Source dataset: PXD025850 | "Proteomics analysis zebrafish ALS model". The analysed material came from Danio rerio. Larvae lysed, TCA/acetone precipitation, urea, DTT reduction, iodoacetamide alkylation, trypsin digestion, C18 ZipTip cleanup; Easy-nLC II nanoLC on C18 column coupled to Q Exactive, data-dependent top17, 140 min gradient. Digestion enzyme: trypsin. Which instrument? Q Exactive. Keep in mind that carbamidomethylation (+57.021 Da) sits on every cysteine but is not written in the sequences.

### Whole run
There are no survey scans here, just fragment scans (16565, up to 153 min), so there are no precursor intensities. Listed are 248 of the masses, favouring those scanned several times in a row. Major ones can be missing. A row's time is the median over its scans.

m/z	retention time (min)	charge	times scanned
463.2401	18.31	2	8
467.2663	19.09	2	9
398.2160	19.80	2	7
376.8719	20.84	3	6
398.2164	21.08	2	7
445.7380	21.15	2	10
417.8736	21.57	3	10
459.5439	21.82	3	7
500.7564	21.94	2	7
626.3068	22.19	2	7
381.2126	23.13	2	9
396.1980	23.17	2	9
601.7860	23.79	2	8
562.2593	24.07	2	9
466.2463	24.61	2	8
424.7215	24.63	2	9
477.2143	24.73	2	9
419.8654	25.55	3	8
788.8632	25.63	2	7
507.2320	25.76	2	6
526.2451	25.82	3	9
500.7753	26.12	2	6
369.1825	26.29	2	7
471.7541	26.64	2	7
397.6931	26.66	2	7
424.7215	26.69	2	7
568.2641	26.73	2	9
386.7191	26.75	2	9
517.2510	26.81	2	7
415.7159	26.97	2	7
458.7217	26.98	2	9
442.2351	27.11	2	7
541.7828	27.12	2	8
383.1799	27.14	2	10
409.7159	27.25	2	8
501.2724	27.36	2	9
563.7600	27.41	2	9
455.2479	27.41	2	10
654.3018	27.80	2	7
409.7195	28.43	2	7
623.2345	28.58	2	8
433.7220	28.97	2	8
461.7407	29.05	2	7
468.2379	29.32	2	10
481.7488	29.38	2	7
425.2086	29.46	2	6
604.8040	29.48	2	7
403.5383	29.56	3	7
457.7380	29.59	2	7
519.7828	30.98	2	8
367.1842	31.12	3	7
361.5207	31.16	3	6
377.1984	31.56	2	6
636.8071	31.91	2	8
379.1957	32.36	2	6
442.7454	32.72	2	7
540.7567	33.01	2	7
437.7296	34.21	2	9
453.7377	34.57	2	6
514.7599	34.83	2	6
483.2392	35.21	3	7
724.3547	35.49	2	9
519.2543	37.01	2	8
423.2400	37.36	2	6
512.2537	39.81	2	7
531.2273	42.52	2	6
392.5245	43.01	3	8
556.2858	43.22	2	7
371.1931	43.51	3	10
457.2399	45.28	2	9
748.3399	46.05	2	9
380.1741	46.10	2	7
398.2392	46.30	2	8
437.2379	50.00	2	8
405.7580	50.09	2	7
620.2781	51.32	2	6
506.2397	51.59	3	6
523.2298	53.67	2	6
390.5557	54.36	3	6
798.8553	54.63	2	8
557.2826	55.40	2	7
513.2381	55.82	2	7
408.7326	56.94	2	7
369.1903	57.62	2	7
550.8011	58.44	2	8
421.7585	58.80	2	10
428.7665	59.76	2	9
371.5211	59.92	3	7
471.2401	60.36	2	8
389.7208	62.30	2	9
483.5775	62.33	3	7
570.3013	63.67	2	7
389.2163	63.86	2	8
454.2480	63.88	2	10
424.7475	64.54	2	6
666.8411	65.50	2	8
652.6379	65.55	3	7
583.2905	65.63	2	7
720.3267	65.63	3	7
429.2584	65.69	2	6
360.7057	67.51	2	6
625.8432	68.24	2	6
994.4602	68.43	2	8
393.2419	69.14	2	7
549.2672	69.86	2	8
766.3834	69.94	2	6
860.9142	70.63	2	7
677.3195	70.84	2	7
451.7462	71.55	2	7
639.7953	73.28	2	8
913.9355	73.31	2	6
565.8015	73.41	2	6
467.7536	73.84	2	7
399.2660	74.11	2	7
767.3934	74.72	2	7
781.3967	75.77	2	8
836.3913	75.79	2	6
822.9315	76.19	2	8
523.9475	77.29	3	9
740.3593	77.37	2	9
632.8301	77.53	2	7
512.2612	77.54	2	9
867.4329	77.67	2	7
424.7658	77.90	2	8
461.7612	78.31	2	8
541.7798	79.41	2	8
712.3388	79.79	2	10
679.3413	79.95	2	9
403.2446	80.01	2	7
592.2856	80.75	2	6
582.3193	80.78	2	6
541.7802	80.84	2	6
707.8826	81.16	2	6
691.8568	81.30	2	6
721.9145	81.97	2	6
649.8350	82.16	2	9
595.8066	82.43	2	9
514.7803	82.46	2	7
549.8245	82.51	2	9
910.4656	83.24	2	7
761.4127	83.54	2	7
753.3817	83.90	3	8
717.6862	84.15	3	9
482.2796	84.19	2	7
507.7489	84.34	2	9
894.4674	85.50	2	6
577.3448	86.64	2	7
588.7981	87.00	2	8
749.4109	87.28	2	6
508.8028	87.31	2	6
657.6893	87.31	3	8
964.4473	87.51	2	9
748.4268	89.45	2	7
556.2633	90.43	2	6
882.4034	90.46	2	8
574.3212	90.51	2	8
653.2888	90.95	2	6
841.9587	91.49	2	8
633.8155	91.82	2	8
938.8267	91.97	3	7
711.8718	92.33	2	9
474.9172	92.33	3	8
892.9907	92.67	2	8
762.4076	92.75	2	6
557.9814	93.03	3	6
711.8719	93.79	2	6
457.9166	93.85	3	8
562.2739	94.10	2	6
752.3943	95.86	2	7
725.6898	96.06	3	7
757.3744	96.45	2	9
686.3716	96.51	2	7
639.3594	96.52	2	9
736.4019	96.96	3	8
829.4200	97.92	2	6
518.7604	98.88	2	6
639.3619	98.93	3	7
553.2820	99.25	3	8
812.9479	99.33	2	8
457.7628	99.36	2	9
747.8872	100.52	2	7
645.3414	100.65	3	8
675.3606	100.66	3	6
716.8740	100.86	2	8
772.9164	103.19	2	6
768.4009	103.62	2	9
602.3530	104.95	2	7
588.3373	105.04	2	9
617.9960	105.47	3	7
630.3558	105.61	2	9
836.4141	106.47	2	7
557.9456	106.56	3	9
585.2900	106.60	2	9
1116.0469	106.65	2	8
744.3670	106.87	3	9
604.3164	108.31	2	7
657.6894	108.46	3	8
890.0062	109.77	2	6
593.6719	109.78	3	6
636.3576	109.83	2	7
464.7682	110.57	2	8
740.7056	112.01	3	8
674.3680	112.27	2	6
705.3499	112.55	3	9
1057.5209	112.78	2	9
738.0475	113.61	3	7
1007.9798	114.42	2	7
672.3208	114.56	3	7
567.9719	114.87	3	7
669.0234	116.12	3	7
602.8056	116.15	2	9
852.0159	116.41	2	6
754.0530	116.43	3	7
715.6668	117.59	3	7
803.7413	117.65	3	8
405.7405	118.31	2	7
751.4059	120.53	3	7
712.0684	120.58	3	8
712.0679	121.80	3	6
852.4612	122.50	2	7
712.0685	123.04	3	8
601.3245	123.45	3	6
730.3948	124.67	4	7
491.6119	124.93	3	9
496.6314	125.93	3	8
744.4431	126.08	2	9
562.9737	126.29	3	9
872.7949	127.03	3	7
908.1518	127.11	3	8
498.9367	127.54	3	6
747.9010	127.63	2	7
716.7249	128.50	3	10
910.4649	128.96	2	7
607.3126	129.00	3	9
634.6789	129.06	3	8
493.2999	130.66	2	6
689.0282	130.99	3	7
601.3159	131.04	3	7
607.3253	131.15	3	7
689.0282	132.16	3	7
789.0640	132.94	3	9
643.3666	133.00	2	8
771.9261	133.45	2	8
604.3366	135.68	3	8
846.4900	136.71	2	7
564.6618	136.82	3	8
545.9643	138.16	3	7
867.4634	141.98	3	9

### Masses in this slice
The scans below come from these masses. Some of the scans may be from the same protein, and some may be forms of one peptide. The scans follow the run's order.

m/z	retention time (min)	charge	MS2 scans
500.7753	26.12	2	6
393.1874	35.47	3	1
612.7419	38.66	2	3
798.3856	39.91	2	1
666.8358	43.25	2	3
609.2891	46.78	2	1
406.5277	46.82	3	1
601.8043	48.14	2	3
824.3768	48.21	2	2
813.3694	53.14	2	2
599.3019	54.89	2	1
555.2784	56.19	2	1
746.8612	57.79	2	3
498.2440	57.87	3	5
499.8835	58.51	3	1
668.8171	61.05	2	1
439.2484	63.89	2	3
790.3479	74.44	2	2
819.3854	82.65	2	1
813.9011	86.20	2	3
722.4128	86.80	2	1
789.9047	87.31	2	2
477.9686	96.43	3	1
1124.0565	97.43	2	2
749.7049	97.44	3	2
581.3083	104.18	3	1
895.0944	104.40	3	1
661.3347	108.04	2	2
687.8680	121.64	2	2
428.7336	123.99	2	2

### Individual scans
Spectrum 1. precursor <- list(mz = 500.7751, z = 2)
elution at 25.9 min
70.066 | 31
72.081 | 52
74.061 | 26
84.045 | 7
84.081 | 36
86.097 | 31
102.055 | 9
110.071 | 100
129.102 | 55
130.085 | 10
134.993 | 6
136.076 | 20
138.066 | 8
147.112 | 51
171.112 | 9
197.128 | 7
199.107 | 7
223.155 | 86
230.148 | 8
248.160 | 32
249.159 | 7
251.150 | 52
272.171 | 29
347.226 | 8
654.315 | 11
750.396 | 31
Annotation: imm V = 72.081, imm T = 74.061, imm K-NH3 = 84.081, imm L/I = 86.097, imm H = 110.071, y(1)-H2O = 129.102, y(1)-NH3 = 130.085, y(1) = 147.112, internal-AV = 171.112, a(2) = 223.155, y(2)-H2O = 230.148, y(2) = 248.160, b(2) = 251.150, y(3) = 347.226, b(7) = 654.315, y(8) = 750.396
Peptide call: HISTSGAVTK
Confidence: 0.90

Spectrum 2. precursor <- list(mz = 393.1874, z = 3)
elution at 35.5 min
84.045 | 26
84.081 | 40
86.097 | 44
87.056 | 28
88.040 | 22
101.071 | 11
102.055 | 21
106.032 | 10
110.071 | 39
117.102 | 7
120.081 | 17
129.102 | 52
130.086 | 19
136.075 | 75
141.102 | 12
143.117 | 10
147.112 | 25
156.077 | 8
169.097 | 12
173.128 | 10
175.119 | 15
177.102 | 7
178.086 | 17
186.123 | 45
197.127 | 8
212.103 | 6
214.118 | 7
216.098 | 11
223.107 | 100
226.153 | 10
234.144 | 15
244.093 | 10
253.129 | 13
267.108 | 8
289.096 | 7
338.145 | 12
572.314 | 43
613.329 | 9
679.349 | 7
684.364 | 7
Annotation: imm E-H2O = 84.045, imm K-NH3 = 84.081, imm L/I = 86.097, imm N = 87.056, imm E = 102.055, imm H = 110.071, y(1)-H2O = 129.102, y(1)-NH3 = 130.086, imm Y = 136.075, y(1) = 147.112, a(2) = 223.107, y(2) = 234.144, internal-EAH = 338.145, y(5) = 613.329, y(6) = 684.364
Peptide call: SYNEAHEISK
Confidence: 0.90

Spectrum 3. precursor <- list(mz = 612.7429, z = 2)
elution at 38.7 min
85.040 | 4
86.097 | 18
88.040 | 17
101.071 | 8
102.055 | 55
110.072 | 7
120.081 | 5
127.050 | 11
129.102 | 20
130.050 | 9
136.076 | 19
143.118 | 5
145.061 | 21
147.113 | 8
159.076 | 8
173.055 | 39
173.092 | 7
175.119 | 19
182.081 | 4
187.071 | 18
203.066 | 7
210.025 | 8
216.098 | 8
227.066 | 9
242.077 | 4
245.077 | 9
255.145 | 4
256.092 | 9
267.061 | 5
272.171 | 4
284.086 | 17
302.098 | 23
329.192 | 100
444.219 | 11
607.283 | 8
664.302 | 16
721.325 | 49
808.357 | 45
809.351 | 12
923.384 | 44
Annotation: a(1) = 88.040, imm E = 102.055, imm Y = 136.076, a(2) = 145.061, internal-GE-CO = 159.076, b(2) = 173.055, y(1) = 175.119, internal-GE = 187.071, internal-DS = 203.066, internal-ED-H2O = 227.066, internal-ED = 245.077, y(2)-NH3 = 255.145, y(2) = 272.171, b(3)-H2O = 284.086, b(3) = 302.098, y(3) = 329.192, y(4) = 444.219, y(5) = 607.283, y(6) = 664.302, y(7) = 721.325, y(8) = 808.357, y(9) = 923.384
Peptide call: DGEDSGGYDGPR
Confidence: 0.99

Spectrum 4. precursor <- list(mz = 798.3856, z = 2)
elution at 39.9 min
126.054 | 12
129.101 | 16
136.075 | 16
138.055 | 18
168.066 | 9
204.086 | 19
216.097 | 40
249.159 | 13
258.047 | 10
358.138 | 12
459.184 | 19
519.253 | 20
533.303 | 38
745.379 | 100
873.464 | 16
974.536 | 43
Annotation: imm Y = 136.075, b(2) = 216.097, b(4) = 459.184, y(5) = 533.303, y(7) = 745.379, y(8) = 873.464, y(9) = 974.536
Peptide call: TNNEYTKPDGTVTR
Confidence: 0.90

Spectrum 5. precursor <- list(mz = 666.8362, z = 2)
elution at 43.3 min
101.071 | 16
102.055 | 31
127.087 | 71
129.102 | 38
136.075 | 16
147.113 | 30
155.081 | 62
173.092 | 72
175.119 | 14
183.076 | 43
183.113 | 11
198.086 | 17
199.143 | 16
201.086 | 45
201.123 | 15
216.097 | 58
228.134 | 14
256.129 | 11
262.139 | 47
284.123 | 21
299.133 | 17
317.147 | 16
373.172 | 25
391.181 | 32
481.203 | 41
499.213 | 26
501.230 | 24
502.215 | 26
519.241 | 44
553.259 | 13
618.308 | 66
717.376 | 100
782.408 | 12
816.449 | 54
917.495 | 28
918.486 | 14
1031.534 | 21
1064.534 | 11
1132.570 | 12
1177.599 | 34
Annotation: imm Q = 101.071, a(1) = 102.055, y(1)-H2O = 129.102, y(1) = 147.113, a(2) = 173.092, b(2)-H2O = 183.076, internal-TV-H2O = 183.113, internal-TN-H2O = 198.086, internal-VV = 199.143, b(2) = 201.086, internal-TV = 201.123, internal-TN = 216.097, internal-VQ = 228.134, y(2) = 262.139, b(3)-H2O = 284.123, internal-TNT-H2O = 299.133, internal-TNT = 317.147, y(3)-H2O = 373.172, y(3) = 391.181, b(5)-H2O = 499.213, y(4)-H2O = 501.230, y(4)-NH3 = 502.215, y(4) = 519.241, y(5) = 618.308, y(6) = 717.376, y(7) = 816.449, y(8) = 917.495, y(9) = 1031.534
Peptide call: EATNTVVVQEDK
Confidence: 0.99

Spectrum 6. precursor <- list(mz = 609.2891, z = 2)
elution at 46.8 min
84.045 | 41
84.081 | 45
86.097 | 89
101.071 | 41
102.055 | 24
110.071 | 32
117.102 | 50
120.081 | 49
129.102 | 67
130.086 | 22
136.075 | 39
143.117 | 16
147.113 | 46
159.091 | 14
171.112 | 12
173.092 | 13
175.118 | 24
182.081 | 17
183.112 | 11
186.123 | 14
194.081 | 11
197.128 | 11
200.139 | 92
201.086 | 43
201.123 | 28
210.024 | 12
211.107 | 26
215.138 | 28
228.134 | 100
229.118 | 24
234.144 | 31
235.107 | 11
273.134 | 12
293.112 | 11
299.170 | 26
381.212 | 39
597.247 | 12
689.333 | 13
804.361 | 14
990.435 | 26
Annotation: imm Q-NH3 = 84.045, imm K-NH3 = 84.081, imm Q = 101.071, imm H = 110.071, y(1)-H2O = 129.102, y(1)-NH3 = 130.086, imm Y = 136.075, y(1) = 147.113, imm W = 159.091, a(2) = 200.139, y(2)-NH3 = 201.123, b(2)-NH3 = 211.107, b(2) = 228.134, y(3) = 381.212, y(6) = 689.333, y(7) = 804.361, y(8) = 990.435
Peptide call: VQWDGNHYAK
Confidence: 0.99

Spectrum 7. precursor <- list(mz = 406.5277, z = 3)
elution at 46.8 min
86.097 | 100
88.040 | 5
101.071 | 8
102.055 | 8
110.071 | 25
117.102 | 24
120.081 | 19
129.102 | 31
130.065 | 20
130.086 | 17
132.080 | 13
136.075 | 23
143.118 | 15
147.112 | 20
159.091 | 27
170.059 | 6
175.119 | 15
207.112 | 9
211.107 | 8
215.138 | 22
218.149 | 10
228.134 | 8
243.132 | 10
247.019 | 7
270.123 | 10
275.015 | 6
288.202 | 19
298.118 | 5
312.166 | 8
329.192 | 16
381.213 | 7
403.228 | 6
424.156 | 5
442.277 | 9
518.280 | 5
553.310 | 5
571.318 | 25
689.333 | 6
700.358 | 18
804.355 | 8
The same neutral mass as scan 6, at another charge and at about the same time. Shared peaks include that scan's b(2), y(1), y(3), y(6) and y(7).
Annotation: imm D = 88.040, imm Q = 101.071, imm H = 110.071, y(1)-H2O = 129.102, y(1)-NH3 = 130.086, imm Y = 136.075, y(1) = 147.112, imm W = 159.091, b(2)-NH3 = 211.107, y(2) = 218.149, b(2) = 228.134, y(3) = 381.213, internal-DGNH = 424.156, y(6) = 689.333, y(7) = 804.355
Peptide call: VQWDGNHYAK
Confidence: 0.99

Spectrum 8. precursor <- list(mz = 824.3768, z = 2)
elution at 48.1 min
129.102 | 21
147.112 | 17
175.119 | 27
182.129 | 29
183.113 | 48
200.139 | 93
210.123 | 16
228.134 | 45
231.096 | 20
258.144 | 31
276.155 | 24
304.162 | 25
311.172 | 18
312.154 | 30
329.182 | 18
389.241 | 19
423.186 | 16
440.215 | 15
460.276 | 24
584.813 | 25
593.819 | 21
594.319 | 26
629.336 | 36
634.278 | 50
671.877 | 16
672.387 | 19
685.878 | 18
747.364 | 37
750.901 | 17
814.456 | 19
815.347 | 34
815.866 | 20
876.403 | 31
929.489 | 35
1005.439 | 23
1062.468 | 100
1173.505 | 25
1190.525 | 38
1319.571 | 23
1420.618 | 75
Annotation: y(1) = 175.119, a(2) = 200.139, b(2)-H2O = 210.123, b(2) = 228.134, internal-TE = 231.096, y(2) = 304.162, b(3)-H2O = 311.172, b(3)-NH3 = 312.154, b(3) = 329.182, b(4)-H2O = 440.215, y(5) = 634.278, y(6) = 747.364, parent-NH3++ = 815.866, y(7) = 876.403, y(8) = 1005.439, y(9) = 1062.468, y(10)-NH3 = 1173.505, y(10) = 1190.525, y(11) = 1319.571, y(12) = 1420.618
Peptide call: QVTEQGEELSNEER
Confidence: 0.99

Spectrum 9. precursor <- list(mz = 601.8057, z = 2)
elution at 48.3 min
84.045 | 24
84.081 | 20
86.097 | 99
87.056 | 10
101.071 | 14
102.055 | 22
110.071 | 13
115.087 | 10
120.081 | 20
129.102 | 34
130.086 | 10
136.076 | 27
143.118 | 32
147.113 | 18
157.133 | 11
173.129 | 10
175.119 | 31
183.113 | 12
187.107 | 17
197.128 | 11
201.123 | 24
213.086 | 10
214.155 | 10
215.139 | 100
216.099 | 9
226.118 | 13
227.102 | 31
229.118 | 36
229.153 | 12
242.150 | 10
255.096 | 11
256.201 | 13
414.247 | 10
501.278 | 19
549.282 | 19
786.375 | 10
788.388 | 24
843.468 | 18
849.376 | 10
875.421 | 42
Annotation: imm E-H2O = 84.045, imm L/I = 86.097, imm E = 102.055, y(1) = 175.119, a(2) = 201.123, b(2) = 229.118, y(4) = 414.247, y(5) = 501.278, y(8) = 788.388, y(9) = 875.421
Peptide call: LDVSGTESPAAR
Confidence: 0.99

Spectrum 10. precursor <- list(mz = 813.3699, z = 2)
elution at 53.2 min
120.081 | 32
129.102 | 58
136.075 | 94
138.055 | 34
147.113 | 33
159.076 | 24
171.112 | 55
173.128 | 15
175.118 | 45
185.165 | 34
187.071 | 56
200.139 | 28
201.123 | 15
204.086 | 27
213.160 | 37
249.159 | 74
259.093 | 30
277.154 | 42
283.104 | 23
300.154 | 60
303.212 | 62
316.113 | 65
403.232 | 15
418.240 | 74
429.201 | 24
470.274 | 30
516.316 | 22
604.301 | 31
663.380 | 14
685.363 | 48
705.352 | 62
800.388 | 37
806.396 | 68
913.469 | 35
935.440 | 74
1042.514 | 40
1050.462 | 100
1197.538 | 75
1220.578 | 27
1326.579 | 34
Annotation: imm F = 120.081, y(1)-H2O = 129.102, y(1) = 147.113, internal-GE-CO = 159.076, b(2) = 171.112, internal-GE = 187.071, internal-EE = 259.093, b(3) = 300.154, y(2) = 303.212, internal-GEE = 316.113, y(3) = 418.240, b(4) = 429.201, y(5) = 604.301, y(6) = 705.352, y(7) = 806.396, y(8) = 935.440, y(9) = 1050.462, y(10) = 1197.538, y(11) = 1326.579
Peptide call: LGEEFDETTADDRK
Confidence: 0.99
Another precursor seems to contribute: VLEDKELDSQPTPR (2+, m/z 813.92): y(1) = 175.118, b(2) = 213.160, y(4) = 470.274, y(6) = 685.363, y(7) = 800.388, y(8) = 913.469, y(9) = 1042.514

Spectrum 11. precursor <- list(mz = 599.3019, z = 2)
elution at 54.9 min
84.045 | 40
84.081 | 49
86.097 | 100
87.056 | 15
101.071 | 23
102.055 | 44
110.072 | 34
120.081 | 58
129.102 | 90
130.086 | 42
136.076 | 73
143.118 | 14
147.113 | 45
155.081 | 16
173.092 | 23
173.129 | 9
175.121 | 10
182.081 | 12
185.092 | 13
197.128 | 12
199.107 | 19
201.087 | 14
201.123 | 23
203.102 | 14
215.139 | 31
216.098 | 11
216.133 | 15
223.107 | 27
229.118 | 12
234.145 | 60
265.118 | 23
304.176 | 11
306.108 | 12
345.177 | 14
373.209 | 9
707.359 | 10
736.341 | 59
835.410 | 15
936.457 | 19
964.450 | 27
Annotation: imm E-H2O = 84.045, imm K-NH3 = 84.081, imm E = 102.055, imm F = 120.081, y(1)-H2O = 129.102, y(1)-NH3 = 130.086, imm Y = 136.076, y(1) = 147.113, y(2)-H2O = 216.133, y(2) = 234.145, b(2) = 304.176, y(3)-H2O = 345.177, b(6) = 736.341, b(7) = 835.410, a(8) = 936.457, b(8) = 964.450
Peptide call: RFPGYDVESK
Confidence: 0.90

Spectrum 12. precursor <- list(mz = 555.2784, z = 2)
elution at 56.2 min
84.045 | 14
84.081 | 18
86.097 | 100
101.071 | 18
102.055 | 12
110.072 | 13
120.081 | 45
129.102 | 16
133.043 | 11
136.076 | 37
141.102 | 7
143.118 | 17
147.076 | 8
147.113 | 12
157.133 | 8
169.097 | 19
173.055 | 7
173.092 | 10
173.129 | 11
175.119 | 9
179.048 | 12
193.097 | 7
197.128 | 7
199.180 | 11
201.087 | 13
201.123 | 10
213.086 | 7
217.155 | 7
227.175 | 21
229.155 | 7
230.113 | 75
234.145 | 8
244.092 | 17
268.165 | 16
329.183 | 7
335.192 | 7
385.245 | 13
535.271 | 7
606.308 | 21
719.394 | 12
Annotation: imm E-H2O = 84.045, imm K-NH3 = 84.081, imm L/I = 86.097, imm E = 102.055, imm F = 120.081, y(1)-H2O = 129.102, y(1) = 147.113, b(2) = 173.055, y(2) = 234.145, b(3) = 244.092, y(3) = 335.192, y(5) = 535.271, y(6) = 606.308, y(7) = 719.394
Peptide call: GDAFIAAETSK
Confidence: 0.99

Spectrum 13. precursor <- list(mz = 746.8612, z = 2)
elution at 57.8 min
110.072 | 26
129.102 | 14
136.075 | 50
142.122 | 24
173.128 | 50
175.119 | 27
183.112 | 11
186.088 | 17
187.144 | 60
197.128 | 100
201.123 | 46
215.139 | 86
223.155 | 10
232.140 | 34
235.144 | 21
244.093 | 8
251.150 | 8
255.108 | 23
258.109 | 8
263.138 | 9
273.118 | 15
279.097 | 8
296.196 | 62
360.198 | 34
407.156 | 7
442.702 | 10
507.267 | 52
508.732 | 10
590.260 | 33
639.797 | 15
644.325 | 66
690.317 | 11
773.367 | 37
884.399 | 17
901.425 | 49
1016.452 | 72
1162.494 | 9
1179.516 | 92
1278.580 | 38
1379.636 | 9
Annotation: imm H = 110.072, imm Y = 136.075, internal-TV-CO = 173.128, y(1) = 175.119, internal-TV-H2O = 183.112, internal-QG = 186.088, a(2) = 187.144, b(2)-H2O = 197.128, internal-TV = 201.123, b(2) = 215.139, y(2) = 232.140, internal-VY-CO = 235.144, internal-DQ = 244.093, internal-QE = 258.109, internal-VY = 263.138, internal-YD = 279.097, b(3)-H2O = 296.196, y(3) = 360.198, internal-YDQ = 407.156, y(7)-NH3++ = 442.702, y(4) = 507.267, y(8)++ = 508.732, y(9)++ = 590.260, y(10)++ = 639.797, y(5) = 644.325, y(11)++ = 690.317, y(6) = 773.367, y(7)-NH3 = 884.399, y(7) = 901.425, y(8) = 1016.452, y(9)-NH3 = 1162.494, y(9) = 1179.516, y(10) = 1278.580, y(11) = 1379.636
Peptide call: ITVYDQEHFQGR
Confidence: 0.99

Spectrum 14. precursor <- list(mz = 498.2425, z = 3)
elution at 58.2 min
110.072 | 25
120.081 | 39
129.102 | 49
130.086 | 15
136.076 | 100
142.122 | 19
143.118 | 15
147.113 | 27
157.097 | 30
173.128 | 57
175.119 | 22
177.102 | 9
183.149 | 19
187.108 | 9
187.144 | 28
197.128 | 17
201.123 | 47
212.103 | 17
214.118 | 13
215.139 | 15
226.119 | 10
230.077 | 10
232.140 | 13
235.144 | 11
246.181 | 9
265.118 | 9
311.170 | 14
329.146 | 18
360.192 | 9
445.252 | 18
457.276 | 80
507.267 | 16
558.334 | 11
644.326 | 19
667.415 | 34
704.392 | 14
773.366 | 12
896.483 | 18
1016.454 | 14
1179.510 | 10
Same neutral mass as scan 13, in a different charge state and at about the same time. Shared peaks include that scan's b(2), y(1), y(2), y(4), y(5), y(6), y(8) and y(9).
Annotation: imm H = 110.072, imm F = 120.081, imm Y = 136.076, y(1) = 175.119, a(2) = 187.144, b(2)-H2O = 197.128, b(2) = 215.139, y(2) = 232.140, y(4) = 507.267, y(5) = 644.326, y(6) = 773.366, y(8) = 1016.454, y(9) = 1179.510
Peptide call: ITVYDQEHFQGR
Confidence: 0.99

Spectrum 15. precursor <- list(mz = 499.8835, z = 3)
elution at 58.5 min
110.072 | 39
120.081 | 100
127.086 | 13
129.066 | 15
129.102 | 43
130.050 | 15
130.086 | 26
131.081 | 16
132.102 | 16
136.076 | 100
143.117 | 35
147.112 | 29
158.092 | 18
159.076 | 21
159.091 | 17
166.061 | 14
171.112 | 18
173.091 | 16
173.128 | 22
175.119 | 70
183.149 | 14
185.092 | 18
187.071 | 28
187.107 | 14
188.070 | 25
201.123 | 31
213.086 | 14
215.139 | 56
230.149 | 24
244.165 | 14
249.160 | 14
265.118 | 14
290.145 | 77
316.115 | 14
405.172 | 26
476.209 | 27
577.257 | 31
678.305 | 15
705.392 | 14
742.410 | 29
Compared with scan 10, the neutral mass is about 128.10 Da lighter. Shared peaks include that scan's b(2). Shifted by that mass: scan 10's y(2) to 175.119 (y(1) here), y(3) to 290.145 (y(2) here), y(5) to 476.209 (y(4) here), y(6) to 577.257 (y(5) here), y(7) to 678.305 (y(6) here).
Annotation: imm F = 120.081, a(2) = 143.117, y(1)-NH3 = 158.092, b(2) = 171.112, y(1) = 175.119, y(2) = 290.145, internal-GEE = 316.115, y(3) = 405.172, y(4) = 476.209, y(5) = 577.257, y(6) = 678.305
Peptide call: LGEEFDETTADDR
Confidence: 0.99

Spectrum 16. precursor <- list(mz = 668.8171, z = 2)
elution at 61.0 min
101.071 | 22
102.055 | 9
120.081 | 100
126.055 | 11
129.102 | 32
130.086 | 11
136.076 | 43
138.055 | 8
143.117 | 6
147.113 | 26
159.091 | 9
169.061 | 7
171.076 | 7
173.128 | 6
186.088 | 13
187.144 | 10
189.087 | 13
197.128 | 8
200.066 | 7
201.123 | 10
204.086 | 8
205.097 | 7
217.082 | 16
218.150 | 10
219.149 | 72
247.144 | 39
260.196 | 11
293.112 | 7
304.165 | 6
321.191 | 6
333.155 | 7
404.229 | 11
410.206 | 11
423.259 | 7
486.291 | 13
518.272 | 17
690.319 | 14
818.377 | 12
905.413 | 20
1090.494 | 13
Annotation: imm Q = 101.071, imm E = 102.055, y(1)-H2O = 129.102, y(1)-NH3 = 130.086, imm Y = 136.076, y(1) = 147.113, a(2) = 189.087, b(2) = 217.082, y(2) = 260.196, y(4) = 486.291
Peptide call: SEYEVQDPELK
Confidence: 0.90

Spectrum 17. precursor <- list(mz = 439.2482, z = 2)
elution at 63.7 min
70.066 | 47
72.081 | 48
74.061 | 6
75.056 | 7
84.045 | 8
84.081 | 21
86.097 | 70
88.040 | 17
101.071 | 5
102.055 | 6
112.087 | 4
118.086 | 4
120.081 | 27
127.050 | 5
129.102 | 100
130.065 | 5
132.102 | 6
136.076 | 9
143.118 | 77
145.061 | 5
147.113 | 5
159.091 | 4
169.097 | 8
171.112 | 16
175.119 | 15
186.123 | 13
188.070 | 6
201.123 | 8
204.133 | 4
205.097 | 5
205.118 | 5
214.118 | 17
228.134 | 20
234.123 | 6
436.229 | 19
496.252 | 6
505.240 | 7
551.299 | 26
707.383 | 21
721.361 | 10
Annotation: imm V = 72.081, imm T = 74.061, imm L/I = 86.097, imm R-NH3 = 112.087, imm F = 120.081, a(2) = 143.118, b(2) = 171.112, y(1) = 175.119, internal-GF = 205.097, internal-GVG = 214.118, b(3) = 228.134, y(7) = 707.383
Peptide call: GIGVGFATR
Confidence: 0.99

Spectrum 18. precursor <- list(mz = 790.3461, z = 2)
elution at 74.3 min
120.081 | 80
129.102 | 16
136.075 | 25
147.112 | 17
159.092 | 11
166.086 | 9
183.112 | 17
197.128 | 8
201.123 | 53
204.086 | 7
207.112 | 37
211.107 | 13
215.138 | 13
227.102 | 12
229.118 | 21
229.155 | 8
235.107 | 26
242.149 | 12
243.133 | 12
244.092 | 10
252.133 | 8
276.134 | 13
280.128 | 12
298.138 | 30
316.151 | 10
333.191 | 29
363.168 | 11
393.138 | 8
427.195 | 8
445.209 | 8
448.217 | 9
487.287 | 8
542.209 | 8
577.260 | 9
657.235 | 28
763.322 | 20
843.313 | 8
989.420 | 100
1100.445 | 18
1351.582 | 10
Annotation: imm F = 120.081, y(1)-H2O = 129.102, y(1) = 147.112, imm W = 159.092, a(2) = 201.123, internal-SF-CO = 207.112, b(2)-H2O = 211.107, internal-PE = 227.102, b(2) = 229.118, internal-SF = 235.107, internal-FQ = 276.134, b(3)-H2O = 298.138, b(3) = 316.151, y(2) = 333.191, internal-SFQ = 363.168, b(4)-H2O = 445.209, y(3) = 448.217, internal-PEGEE = 542.209, y(4) = 577.260, internal-PEGEED = 657.235, y(6) = 763.322, y(8) = 989.420, y(9)-NH3 = 1100.445, y(11) = 1351.582
Peptide call: EVSFQPEGEEDWK
Confidence: 0.99

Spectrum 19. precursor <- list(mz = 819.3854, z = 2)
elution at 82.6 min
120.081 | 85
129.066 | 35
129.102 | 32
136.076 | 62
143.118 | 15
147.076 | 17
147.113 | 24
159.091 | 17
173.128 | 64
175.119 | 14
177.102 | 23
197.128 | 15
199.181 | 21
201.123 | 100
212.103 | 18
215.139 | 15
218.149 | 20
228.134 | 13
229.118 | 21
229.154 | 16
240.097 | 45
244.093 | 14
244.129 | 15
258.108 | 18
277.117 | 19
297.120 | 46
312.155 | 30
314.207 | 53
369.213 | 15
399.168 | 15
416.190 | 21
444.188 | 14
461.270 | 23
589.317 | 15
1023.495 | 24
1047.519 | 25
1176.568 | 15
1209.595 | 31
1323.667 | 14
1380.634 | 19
Annotation: imm F = 120.081, y(1)-H2O = 129.102, y(1) = 147.113, y(2)-NH3 = 201.123, y(2) = 218.149, internal-DI = 229.118, b(2)-H2O = 240.097, b(2) = 258.108, internal-FE = 277.117, b(3)-H2O = 297.120, y(3)-NH3 = 314.207, b(4)-H2O = 444.188, y(5) = 589.317, y(9) = 1047.519, y(10) = 1176.568
Peptide call: EQGFETEDIEEIAK
Confidence: 0.90

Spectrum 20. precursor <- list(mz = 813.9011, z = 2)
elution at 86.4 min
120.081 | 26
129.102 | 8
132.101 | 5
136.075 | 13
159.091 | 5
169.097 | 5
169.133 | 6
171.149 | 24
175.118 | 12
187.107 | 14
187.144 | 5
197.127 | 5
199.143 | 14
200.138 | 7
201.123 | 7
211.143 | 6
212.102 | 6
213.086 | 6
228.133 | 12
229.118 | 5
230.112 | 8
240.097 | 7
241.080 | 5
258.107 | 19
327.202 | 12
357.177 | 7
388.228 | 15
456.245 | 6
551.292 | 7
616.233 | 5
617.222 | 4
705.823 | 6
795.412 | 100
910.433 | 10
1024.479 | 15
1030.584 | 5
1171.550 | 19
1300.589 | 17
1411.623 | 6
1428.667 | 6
Annotation: imm F = 120.081, imm Y = 136.075, a(2) = 171.149, y(1) = 175.118, b(2) = 199.143, internal-VQ-CO = 200.138, internal-DP = 213.086, internal-VQ = 228.133, internal-QE-CO = 230.112, internal-QE-H2O = 240.097, internal-QE = 258.107, b(3) = 327.202, internal-VQE = 357.177, y(4) = 388.228, b(4) = 456.245, y(5) = 551.292, y(12)-H2O++ = 705.823, y(7) = 795.412, y(8) = 910.433, y(9) = 1024.479, y(10) = 1171.550, y(11) = 1300.589, y(12)-NH3 = 1411.623
Peptide call: VVQEFNDPFYGGVR
Confidence: 0.99

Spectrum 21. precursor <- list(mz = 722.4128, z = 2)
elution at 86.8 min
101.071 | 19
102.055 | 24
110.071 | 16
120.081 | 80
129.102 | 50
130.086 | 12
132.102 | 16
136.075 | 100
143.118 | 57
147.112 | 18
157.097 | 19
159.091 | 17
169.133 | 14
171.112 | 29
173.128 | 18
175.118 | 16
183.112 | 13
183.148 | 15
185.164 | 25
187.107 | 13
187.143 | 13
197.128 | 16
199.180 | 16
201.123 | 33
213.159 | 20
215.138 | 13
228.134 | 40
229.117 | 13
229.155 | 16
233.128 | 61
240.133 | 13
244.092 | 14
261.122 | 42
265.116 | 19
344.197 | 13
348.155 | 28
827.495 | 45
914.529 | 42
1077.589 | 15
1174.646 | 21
Annotation: imm Q = 101.071, a(2) = 129.102, y(1)-NH3 = 130.086, imm Y = 136.075, y(1) = 147.112, b(2) = 157.097, internal-PYS = 348.155, y(8) = 827.495, y(9) = 914.529, y(10) = 1077.589, y(11) = 1174.646
Peptide call: VGLPYSPVQGVSIK
Confidence: 0.90

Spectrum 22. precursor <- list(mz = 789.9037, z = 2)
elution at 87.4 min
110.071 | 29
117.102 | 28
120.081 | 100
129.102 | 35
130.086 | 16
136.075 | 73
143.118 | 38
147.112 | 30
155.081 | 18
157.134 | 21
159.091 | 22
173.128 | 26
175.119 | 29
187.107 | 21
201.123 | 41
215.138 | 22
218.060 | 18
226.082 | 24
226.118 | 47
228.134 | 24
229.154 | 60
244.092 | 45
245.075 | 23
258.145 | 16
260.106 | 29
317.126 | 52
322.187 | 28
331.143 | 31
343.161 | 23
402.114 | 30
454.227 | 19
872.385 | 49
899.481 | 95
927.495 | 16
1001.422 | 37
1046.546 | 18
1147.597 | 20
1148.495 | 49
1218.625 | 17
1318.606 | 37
Annotation: imm F = 120.081, y(1)-H2O = 129.102, y(1)-NH3 = 130.086, y(1) = 147.112, b(3)-H2O = 244.092, y(2)-H2O = 258.145, b(4)-H2O = 343.161, internal-PGLAD = 454.227, y(9) = 899.481, y(10) = 1046.546, y(11) = 1147.597, y(12) = 1218.625
Peptide call: SSSVATFPGLADAVEK
Confidence: 0.90

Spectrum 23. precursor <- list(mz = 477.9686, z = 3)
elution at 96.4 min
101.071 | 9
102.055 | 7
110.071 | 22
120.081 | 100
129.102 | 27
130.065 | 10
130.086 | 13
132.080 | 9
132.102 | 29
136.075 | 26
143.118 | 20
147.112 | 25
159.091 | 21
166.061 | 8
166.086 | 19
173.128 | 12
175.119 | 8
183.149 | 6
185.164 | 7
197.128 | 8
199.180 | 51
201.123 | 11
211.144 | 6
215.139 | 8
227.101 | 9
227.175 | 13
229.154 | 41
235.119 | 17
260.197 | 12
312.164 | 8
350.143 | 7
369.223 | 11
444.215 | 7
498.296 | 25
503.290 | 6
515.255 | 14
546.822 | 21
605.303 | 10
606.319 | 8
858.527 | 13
Annotation: imm H = 110.071, y(1)-H2O = 129.102, y(1)-NH3 = 130.086, y(1) = 147.112, a(2) = 199.180, b(2) = 227.175, y(4)-NH3++ = 229.154, y(2) = 260.197, internal-PHD = 350.143, y(9)++ = 498.296, y(10)++ = 546.822, y(8) = 858.527
Peptide call: IIIPHDVGLTILK
Confidence: 0.99

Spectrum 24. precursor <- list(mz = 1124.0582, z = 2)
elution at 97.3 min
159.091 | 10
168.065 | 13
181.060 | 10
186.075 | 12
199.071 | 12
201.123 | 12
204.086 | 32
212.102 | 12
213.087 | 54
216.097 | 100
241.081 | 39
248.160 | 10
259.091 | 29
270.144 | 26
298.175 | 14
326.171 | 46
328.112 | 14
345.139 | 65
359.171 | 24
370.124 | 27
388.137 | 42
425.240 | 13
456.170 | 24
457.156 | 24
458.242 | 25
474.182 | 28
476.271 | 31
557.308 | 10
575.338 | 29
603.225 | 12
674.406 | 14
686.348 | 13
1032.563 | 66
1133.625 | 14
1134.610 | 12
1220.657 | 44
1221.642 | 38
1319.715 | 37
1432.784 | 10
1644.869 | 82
Annotation: b(2)-NH3 = 199.071, internal-VT = 201.123, internal-PN = 212.102, internal-PD = 213.087, b(2) = 216.097, internal-EE-H2O = 241.081, y(2) = 248.160, internal-EE = 259.091, internal-PDI = 326.171, b(3)-NH3 = 328.112, b(3) = 345.139, internal-PNF = 359.171, internal-PDIV = 425.240, b(4)-H2O = 456.170, b(4)-NH3 = 457.156, internal-PNFV = 458.242, b(4) = 474.182, y(4) = 476.271, internal-PNFVV = 557.308, y(5) = 575.338, b(5) = 603.225, y(6) = 674.406, internal-PNFVVE = 686.348, y(9) = 1032.563, y(10) = 1133.625, y(11) = 1220.657, y(12) = 1319.715, y(13) = 1432.784, y(15) = 1644.869
Peptide call: SQEEEPDIVSTPNFVVEVTK
Confidence: 0.99

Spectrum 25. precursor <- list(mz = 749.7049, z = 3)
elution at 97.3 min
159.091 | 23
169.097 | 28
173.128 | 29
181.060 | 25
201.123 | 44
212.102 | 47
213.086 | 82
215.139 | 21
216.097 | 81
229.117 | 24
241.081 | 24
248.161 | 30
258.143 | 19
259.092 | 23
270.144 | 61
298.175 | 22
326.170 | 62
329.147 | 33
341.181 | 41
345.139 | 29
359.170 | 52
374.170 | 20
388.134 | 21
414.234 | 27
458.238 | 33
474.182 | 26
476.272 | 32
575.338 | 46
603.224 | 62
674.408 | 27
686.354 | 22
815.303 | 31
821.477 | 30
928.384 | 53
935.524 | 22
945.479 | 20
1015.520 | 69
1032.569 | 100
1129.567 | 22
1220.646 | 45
The same neutral mass as scan 24, in a different charge state and at about the same time. Recurring here: that scan's b(4), b(5), y(2), y(4), y(5), y(6), y(9) and y(11).
Annotation: internal-VT-CO = 173.128, internal-VT = 201.123, internal-PN = 212.102, internal-PD = 213.086, b(2) = 216.097, internal-DI = 229.117, internal-EE-H2O = 241.081, y(2) = 248.161, internal-EE = 259.092, internal-PDI = 326.170, b(3) = 345.139, internal-PNF = 359.170, internal-EEE = 388.134, internal-PNFV = 458.238, b(4) = 474.182, y(4) = 476.272, y(5) = 575.338, b(5) = 603.224, y(6) = 674.408, internal-PNFVVE = 686.354, b(7) = 815.303, y(7) = 821.477, b(8) = 928.384, y(8) = 935.524, y(9) = 1032.569, y(11) = 1220.646
Peptide call: SQEEEPDIVSTPNFVVEVTK
Confidence: 0.99

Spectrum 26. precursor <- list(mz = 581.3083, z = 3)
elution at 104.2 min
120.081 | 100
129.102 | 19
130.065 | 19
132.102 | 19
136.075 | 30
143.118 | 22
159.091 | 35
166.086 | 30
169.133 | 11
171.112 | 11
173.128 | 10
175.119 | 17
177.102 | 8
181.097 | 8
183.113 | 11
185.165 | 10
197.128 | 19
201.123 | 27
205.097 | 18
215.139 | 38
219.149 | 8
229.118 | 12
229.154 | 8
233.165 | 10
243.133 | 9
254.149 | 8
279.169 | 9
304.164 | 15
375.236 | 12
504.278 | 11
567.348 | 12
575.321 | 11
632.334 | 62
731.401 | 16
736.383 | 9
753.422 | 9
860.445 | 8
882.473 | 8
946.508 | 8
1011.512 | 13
Annotation: imm W = 159.091, y(1) = 175.119, y(3) = 375.236, y(4) = 504.278, b(5) = 567.348, y(5) = 575.321, y(6) = 632.334, y(7) = 731.401, b(6) = 753.422, y(8) = 860.445, b(7) = 882.473, b(8) = 1011.512
Peptide call: KLEPVWEEVGAELSR
Confidence: 0.99

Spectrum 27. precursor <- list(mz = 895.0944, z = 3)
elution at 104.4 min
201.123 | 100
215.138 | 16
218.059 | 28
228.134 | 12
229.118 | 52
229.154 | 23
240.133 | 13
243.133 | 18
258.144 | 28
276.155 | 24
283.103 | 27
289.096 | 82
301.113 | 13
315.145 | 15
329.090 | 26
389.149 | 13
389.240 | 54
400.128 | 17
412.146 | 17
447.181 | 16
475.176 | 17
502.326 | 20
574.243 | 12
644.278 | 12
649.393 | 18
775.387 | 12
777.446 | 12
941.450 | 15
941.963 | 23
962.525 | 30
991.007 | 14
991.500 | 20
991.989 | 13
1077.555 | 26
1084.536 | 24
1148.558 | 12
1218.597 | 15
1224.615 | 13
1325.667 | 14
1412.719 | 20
Annotation: a(2) = 201.123, internal-LE-CO = 215.138, internal-CG = 218.059, b(2) = 229.118, internal-LE = 243.133, y(2)-H2O = 258.144, y(2) = 276.155, internal-CGA = 289.096, internal-GAW = 315.145, b(3) = 389.149, y(3) = 389.240, internal-CGAW = 475.176, y(4) = 502.326, y(5) = 649.393, y(6) = 777.446, y(16)++ = 941.450, y(8) = 962.525, y(17)++ = 991.007, y(17)++ iso1 = 991.500
Peptide call: VECGAWVGFEHSTFNGQQFILEK
Confidence: 0.90

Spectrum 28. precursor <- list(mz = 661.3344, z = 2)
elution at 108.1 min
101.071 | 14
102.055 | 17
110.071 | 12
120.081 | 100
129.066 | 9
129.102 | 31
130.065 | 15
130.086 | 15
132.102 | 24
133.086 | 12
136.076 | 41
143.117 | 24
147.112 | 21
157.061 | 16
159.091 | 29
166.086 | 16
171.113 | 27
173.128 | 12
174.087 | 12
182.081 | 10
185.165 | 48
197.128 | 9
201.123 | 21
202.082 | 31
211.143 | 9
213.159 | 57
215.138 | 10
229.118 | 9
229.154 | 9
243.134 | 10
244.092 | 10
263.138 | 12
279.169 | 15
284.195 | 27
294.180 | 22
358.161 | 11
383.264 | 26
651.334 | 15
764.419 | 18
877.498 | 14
Annotation: imm E = 102.055, imm F = 120.081, y(1)-H2O = 129.102, y(1)-NH3 = 130.086, y(1) = 147.112, a(2) = 174.087, b(2) = 202.082, y(2) = 294.180, internal-IED = 358.161, y(5) = 651.334, y(6) = 764.419, y(7) = 877.498
Peptide call: NSNELIEDLFK
Confidence: 0.99

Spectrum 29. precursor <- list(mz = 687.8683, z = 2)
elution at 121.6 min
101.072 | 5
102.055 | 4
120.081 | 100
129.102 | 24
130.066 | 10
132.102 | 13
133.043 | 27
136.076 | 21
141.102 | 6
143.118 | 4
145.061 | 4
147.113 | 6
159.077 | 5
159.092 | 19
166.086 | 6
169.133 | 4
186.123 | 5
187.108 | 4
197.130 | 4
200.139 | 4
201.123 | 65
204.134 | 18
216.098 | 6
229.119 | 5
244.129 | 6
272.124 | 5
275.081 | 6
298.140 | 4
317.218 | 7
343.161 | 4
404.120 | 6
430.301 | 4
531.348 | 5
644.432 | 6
Annotation: imm E = 102.055, y(1)-H2O = 129.102, imm C(cam) = 133.043, y(1) = 147.113, y(2)-H2O = 186.123, y(2)-NH3 = 187.108, a(2) = 201.123, y(2) = 204.134, b(2) = 229.119, y(3) = 317.218, internal-NEV = 343.161, internal-CNE = 404.120, y(4) = 430.301, y(5) = 531.348, y(6) = 644.432
Peptide call: DICNEVLTLLGK
Confidence: 0.99

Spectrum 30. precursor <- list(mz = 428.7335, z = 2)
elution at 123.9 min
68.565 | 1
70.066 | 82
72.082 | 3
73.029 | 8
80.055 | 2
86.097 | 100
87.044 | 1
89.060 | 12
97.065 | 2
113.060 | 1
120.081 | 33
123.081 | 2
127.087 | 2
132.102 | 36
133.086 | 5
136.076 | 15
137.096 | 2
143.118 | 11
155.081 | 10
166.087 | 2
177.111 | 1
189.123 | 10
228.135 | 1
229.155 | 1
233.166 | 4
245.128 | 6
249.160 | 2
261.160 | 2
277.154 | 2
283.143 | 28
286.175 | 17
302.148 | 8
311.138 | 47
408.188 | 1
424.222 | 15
Annotation: imm P = 70.066, imm L/I = 86.097, imm F = 120.081, internal-PG-CO = 127.087, y(1) = 132.102, imm Y = 136.076, internal-PG = 155.081, y(2) = 189.123, internal-LF-CO = 233.166, internal-FP = 245.128, internal-YL-CO = 249.160, internal-LF = 261.160, internal-YL = 277.154, a(2) = 283.143, y(3) = 286.175, internal-FPG = 302.148, b(2) = 311.138, b(3) = 424.222
Peptide call: FYLFPGL
Confidence: 0.95

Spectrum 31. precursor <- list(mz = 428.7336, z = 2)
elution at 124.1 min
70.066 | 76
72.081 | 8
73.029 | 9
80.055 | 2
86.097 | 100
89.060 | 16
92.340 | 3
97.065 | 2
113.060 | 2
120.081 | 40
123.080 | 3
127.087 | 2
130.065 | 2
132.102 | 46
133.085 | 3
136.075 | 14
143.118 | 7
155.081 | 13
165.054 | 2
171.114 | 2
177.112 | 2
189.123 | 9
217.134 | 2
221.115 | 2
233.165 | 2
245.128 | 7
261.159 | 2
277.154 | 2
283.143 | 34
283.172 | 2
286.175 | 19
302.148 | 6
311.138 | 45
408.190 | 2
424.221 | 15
The same precursor as scan 30 and at about the same time. The peaks in common include scan 30's b(2), b(3), y(1), y(2) and y(3).
Annotation: imm P = 70.066, imm L/I = 86.097, imm F = 120.081, internal-PG-CO = 127.087, y(1) = 132.102, imm Y = 136.075, internal-PG = 155.081, y(2)-H2O = 171.114, y(2) = 189.123, internal-FP-CO = 217.134, internal-LF-CO = 233.165, internal-FP = 245.128, internal-LF = 261.159, internal-YL = 277.154, a(2) = 283.143, y(3) = 286.175, internal-FPG = 302.148, b(2) = 311.138, b(3) = 424.221
Peptide call: FYLFPGL
Confidence: 0.95

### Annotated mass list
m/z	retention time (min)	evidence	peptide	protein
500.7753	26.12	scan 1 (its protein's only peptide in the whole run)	HISTSGAVTK	si:ch211-132g1.3 (rests on one peptide)
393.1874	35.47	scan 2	SYNEAHEISK	a variant or close relative of ywhaba
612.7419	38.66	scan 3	DGEDSGGYDGPR	pdia3
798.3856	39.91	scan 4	TNNEYTKPDGTVTR	zanl
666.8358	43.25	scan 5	EATNTVVVQEDK	pdia3
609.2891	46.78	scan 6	VQWDGNHYAK	zanl
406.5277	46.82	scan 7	VQWDGNHYAK	zanl
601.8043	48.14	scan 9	LDVSGTESPAAR	hspa12a
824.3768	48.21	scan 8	QVTEQGEELSNEER	a variant or close relative of ywhaba
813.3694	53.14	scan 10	LGEEFDETTADDRK	fabp3
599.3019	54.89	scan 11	RFPGYDVESK	a variant or close relative of rpl5a
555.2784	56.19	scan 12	GDAFIAAETSK	pa2g4b
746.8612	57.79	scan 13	ITVYDQEHFQGR	cryba1b
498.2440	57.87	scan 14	ITVYDQEHFQGR	cryba1b
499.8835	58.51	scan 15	LGEEFDETTADDR	fabp3
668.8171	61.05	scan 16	SEYEVQDPELK	pa2g4b
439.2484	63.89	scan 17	GIGVGFATR	fabp3
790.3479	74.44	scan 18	EVSFQPEGEEDWK	c1qbp
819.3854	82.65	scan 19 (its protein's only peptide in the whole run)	EQGFETEDIEEIAK	adka (rests on one peptide)
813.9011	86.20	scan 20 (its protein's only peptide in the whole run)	VVQEFNDPFYGGVR	cldn15la (rests on one peptide)
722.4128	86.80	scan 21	VGLPYSPVQGVSIK	zanl
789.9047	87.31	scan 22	SSSVATFPGLADAVEK	naaladl1
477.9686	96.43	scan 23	IIIPHDVGLTILK	hspa12a
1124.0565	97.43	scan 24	SQEEEPDIVSTPNFVVEVTK	c1qbp
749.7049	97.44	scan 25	SQEEEPDIVSTPNFVVEVTK	c1qbp
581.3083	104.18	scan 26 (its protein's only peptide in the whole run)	KLEPVWEEVGAELSR	tmx3b (rests on one peptide)
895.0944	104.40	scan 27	VECGAWVGFEHSTFNGQQFILEK	cryba1b
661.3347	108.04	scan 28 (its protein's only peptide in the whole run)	NSNELIEDLFK	nsfl1c (rests on one peptide)
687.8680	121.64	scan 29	DICNEVLTLLGK	a variant or close relative of ywhaba
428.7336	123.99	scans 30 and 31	FYLFPGL	caspb (or a close relative)

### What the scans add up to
- Scans 2, 8 and 29: 3 peptides of 14-3-3 protein beta/alpha-A (ywhaba, Q5PRD0) or of its close relatives.
- Scans 3 and 5: 2 peptides of Protein disulfide-isomerase (pdia3, A0A8M1NXI0). These scans cover residues 98-109 and 473-484 of its 494 residues.
- Scans 4, 6, 7 and 21: 3 peptides of Zonadhesin, like isoform X1 (zanl, A0AC58FX22). These scans cover residues 1234-1243, 4120-4133 and 4180-4193 of its 4556 residues.
- Scans 9 and 23: 2 peptides of Heat shock 70 kDa protein 12A isoform X1 (hspa12a, A0AC58HNR1). These scans cover residues 502-514 and 624-635 of its 671 residues.
- Scans 10, 15 and 17: 3 peptides of Fatty acid-binding protein 3, muscle and heart (fabp3, Q8UVG7). These scans cover residues 23-31 and 67-80 of its 133 residues.
- Scans 12 and 16: 2 peptides of Proliferation-associated 2G4, b (pa2g4b, Q6PHD8). These scans cover residues 52-62 and 345-355 of its 394 residues.
- Scans 13, 14 and 27: 2 peptides of Crystallin, beta A1b (cryba1b, Q6DGY4). These scans cover residues 16-27 and 51-73 of its 198 residues.
- Scans 18, 24 and 25: 2 peptides of Complement component 1 Q subcomponent-binding protein, mitochondrial (c1qbp, F1R3F7). These scans cover residues 143-162 and 196-208 of its 270 residues.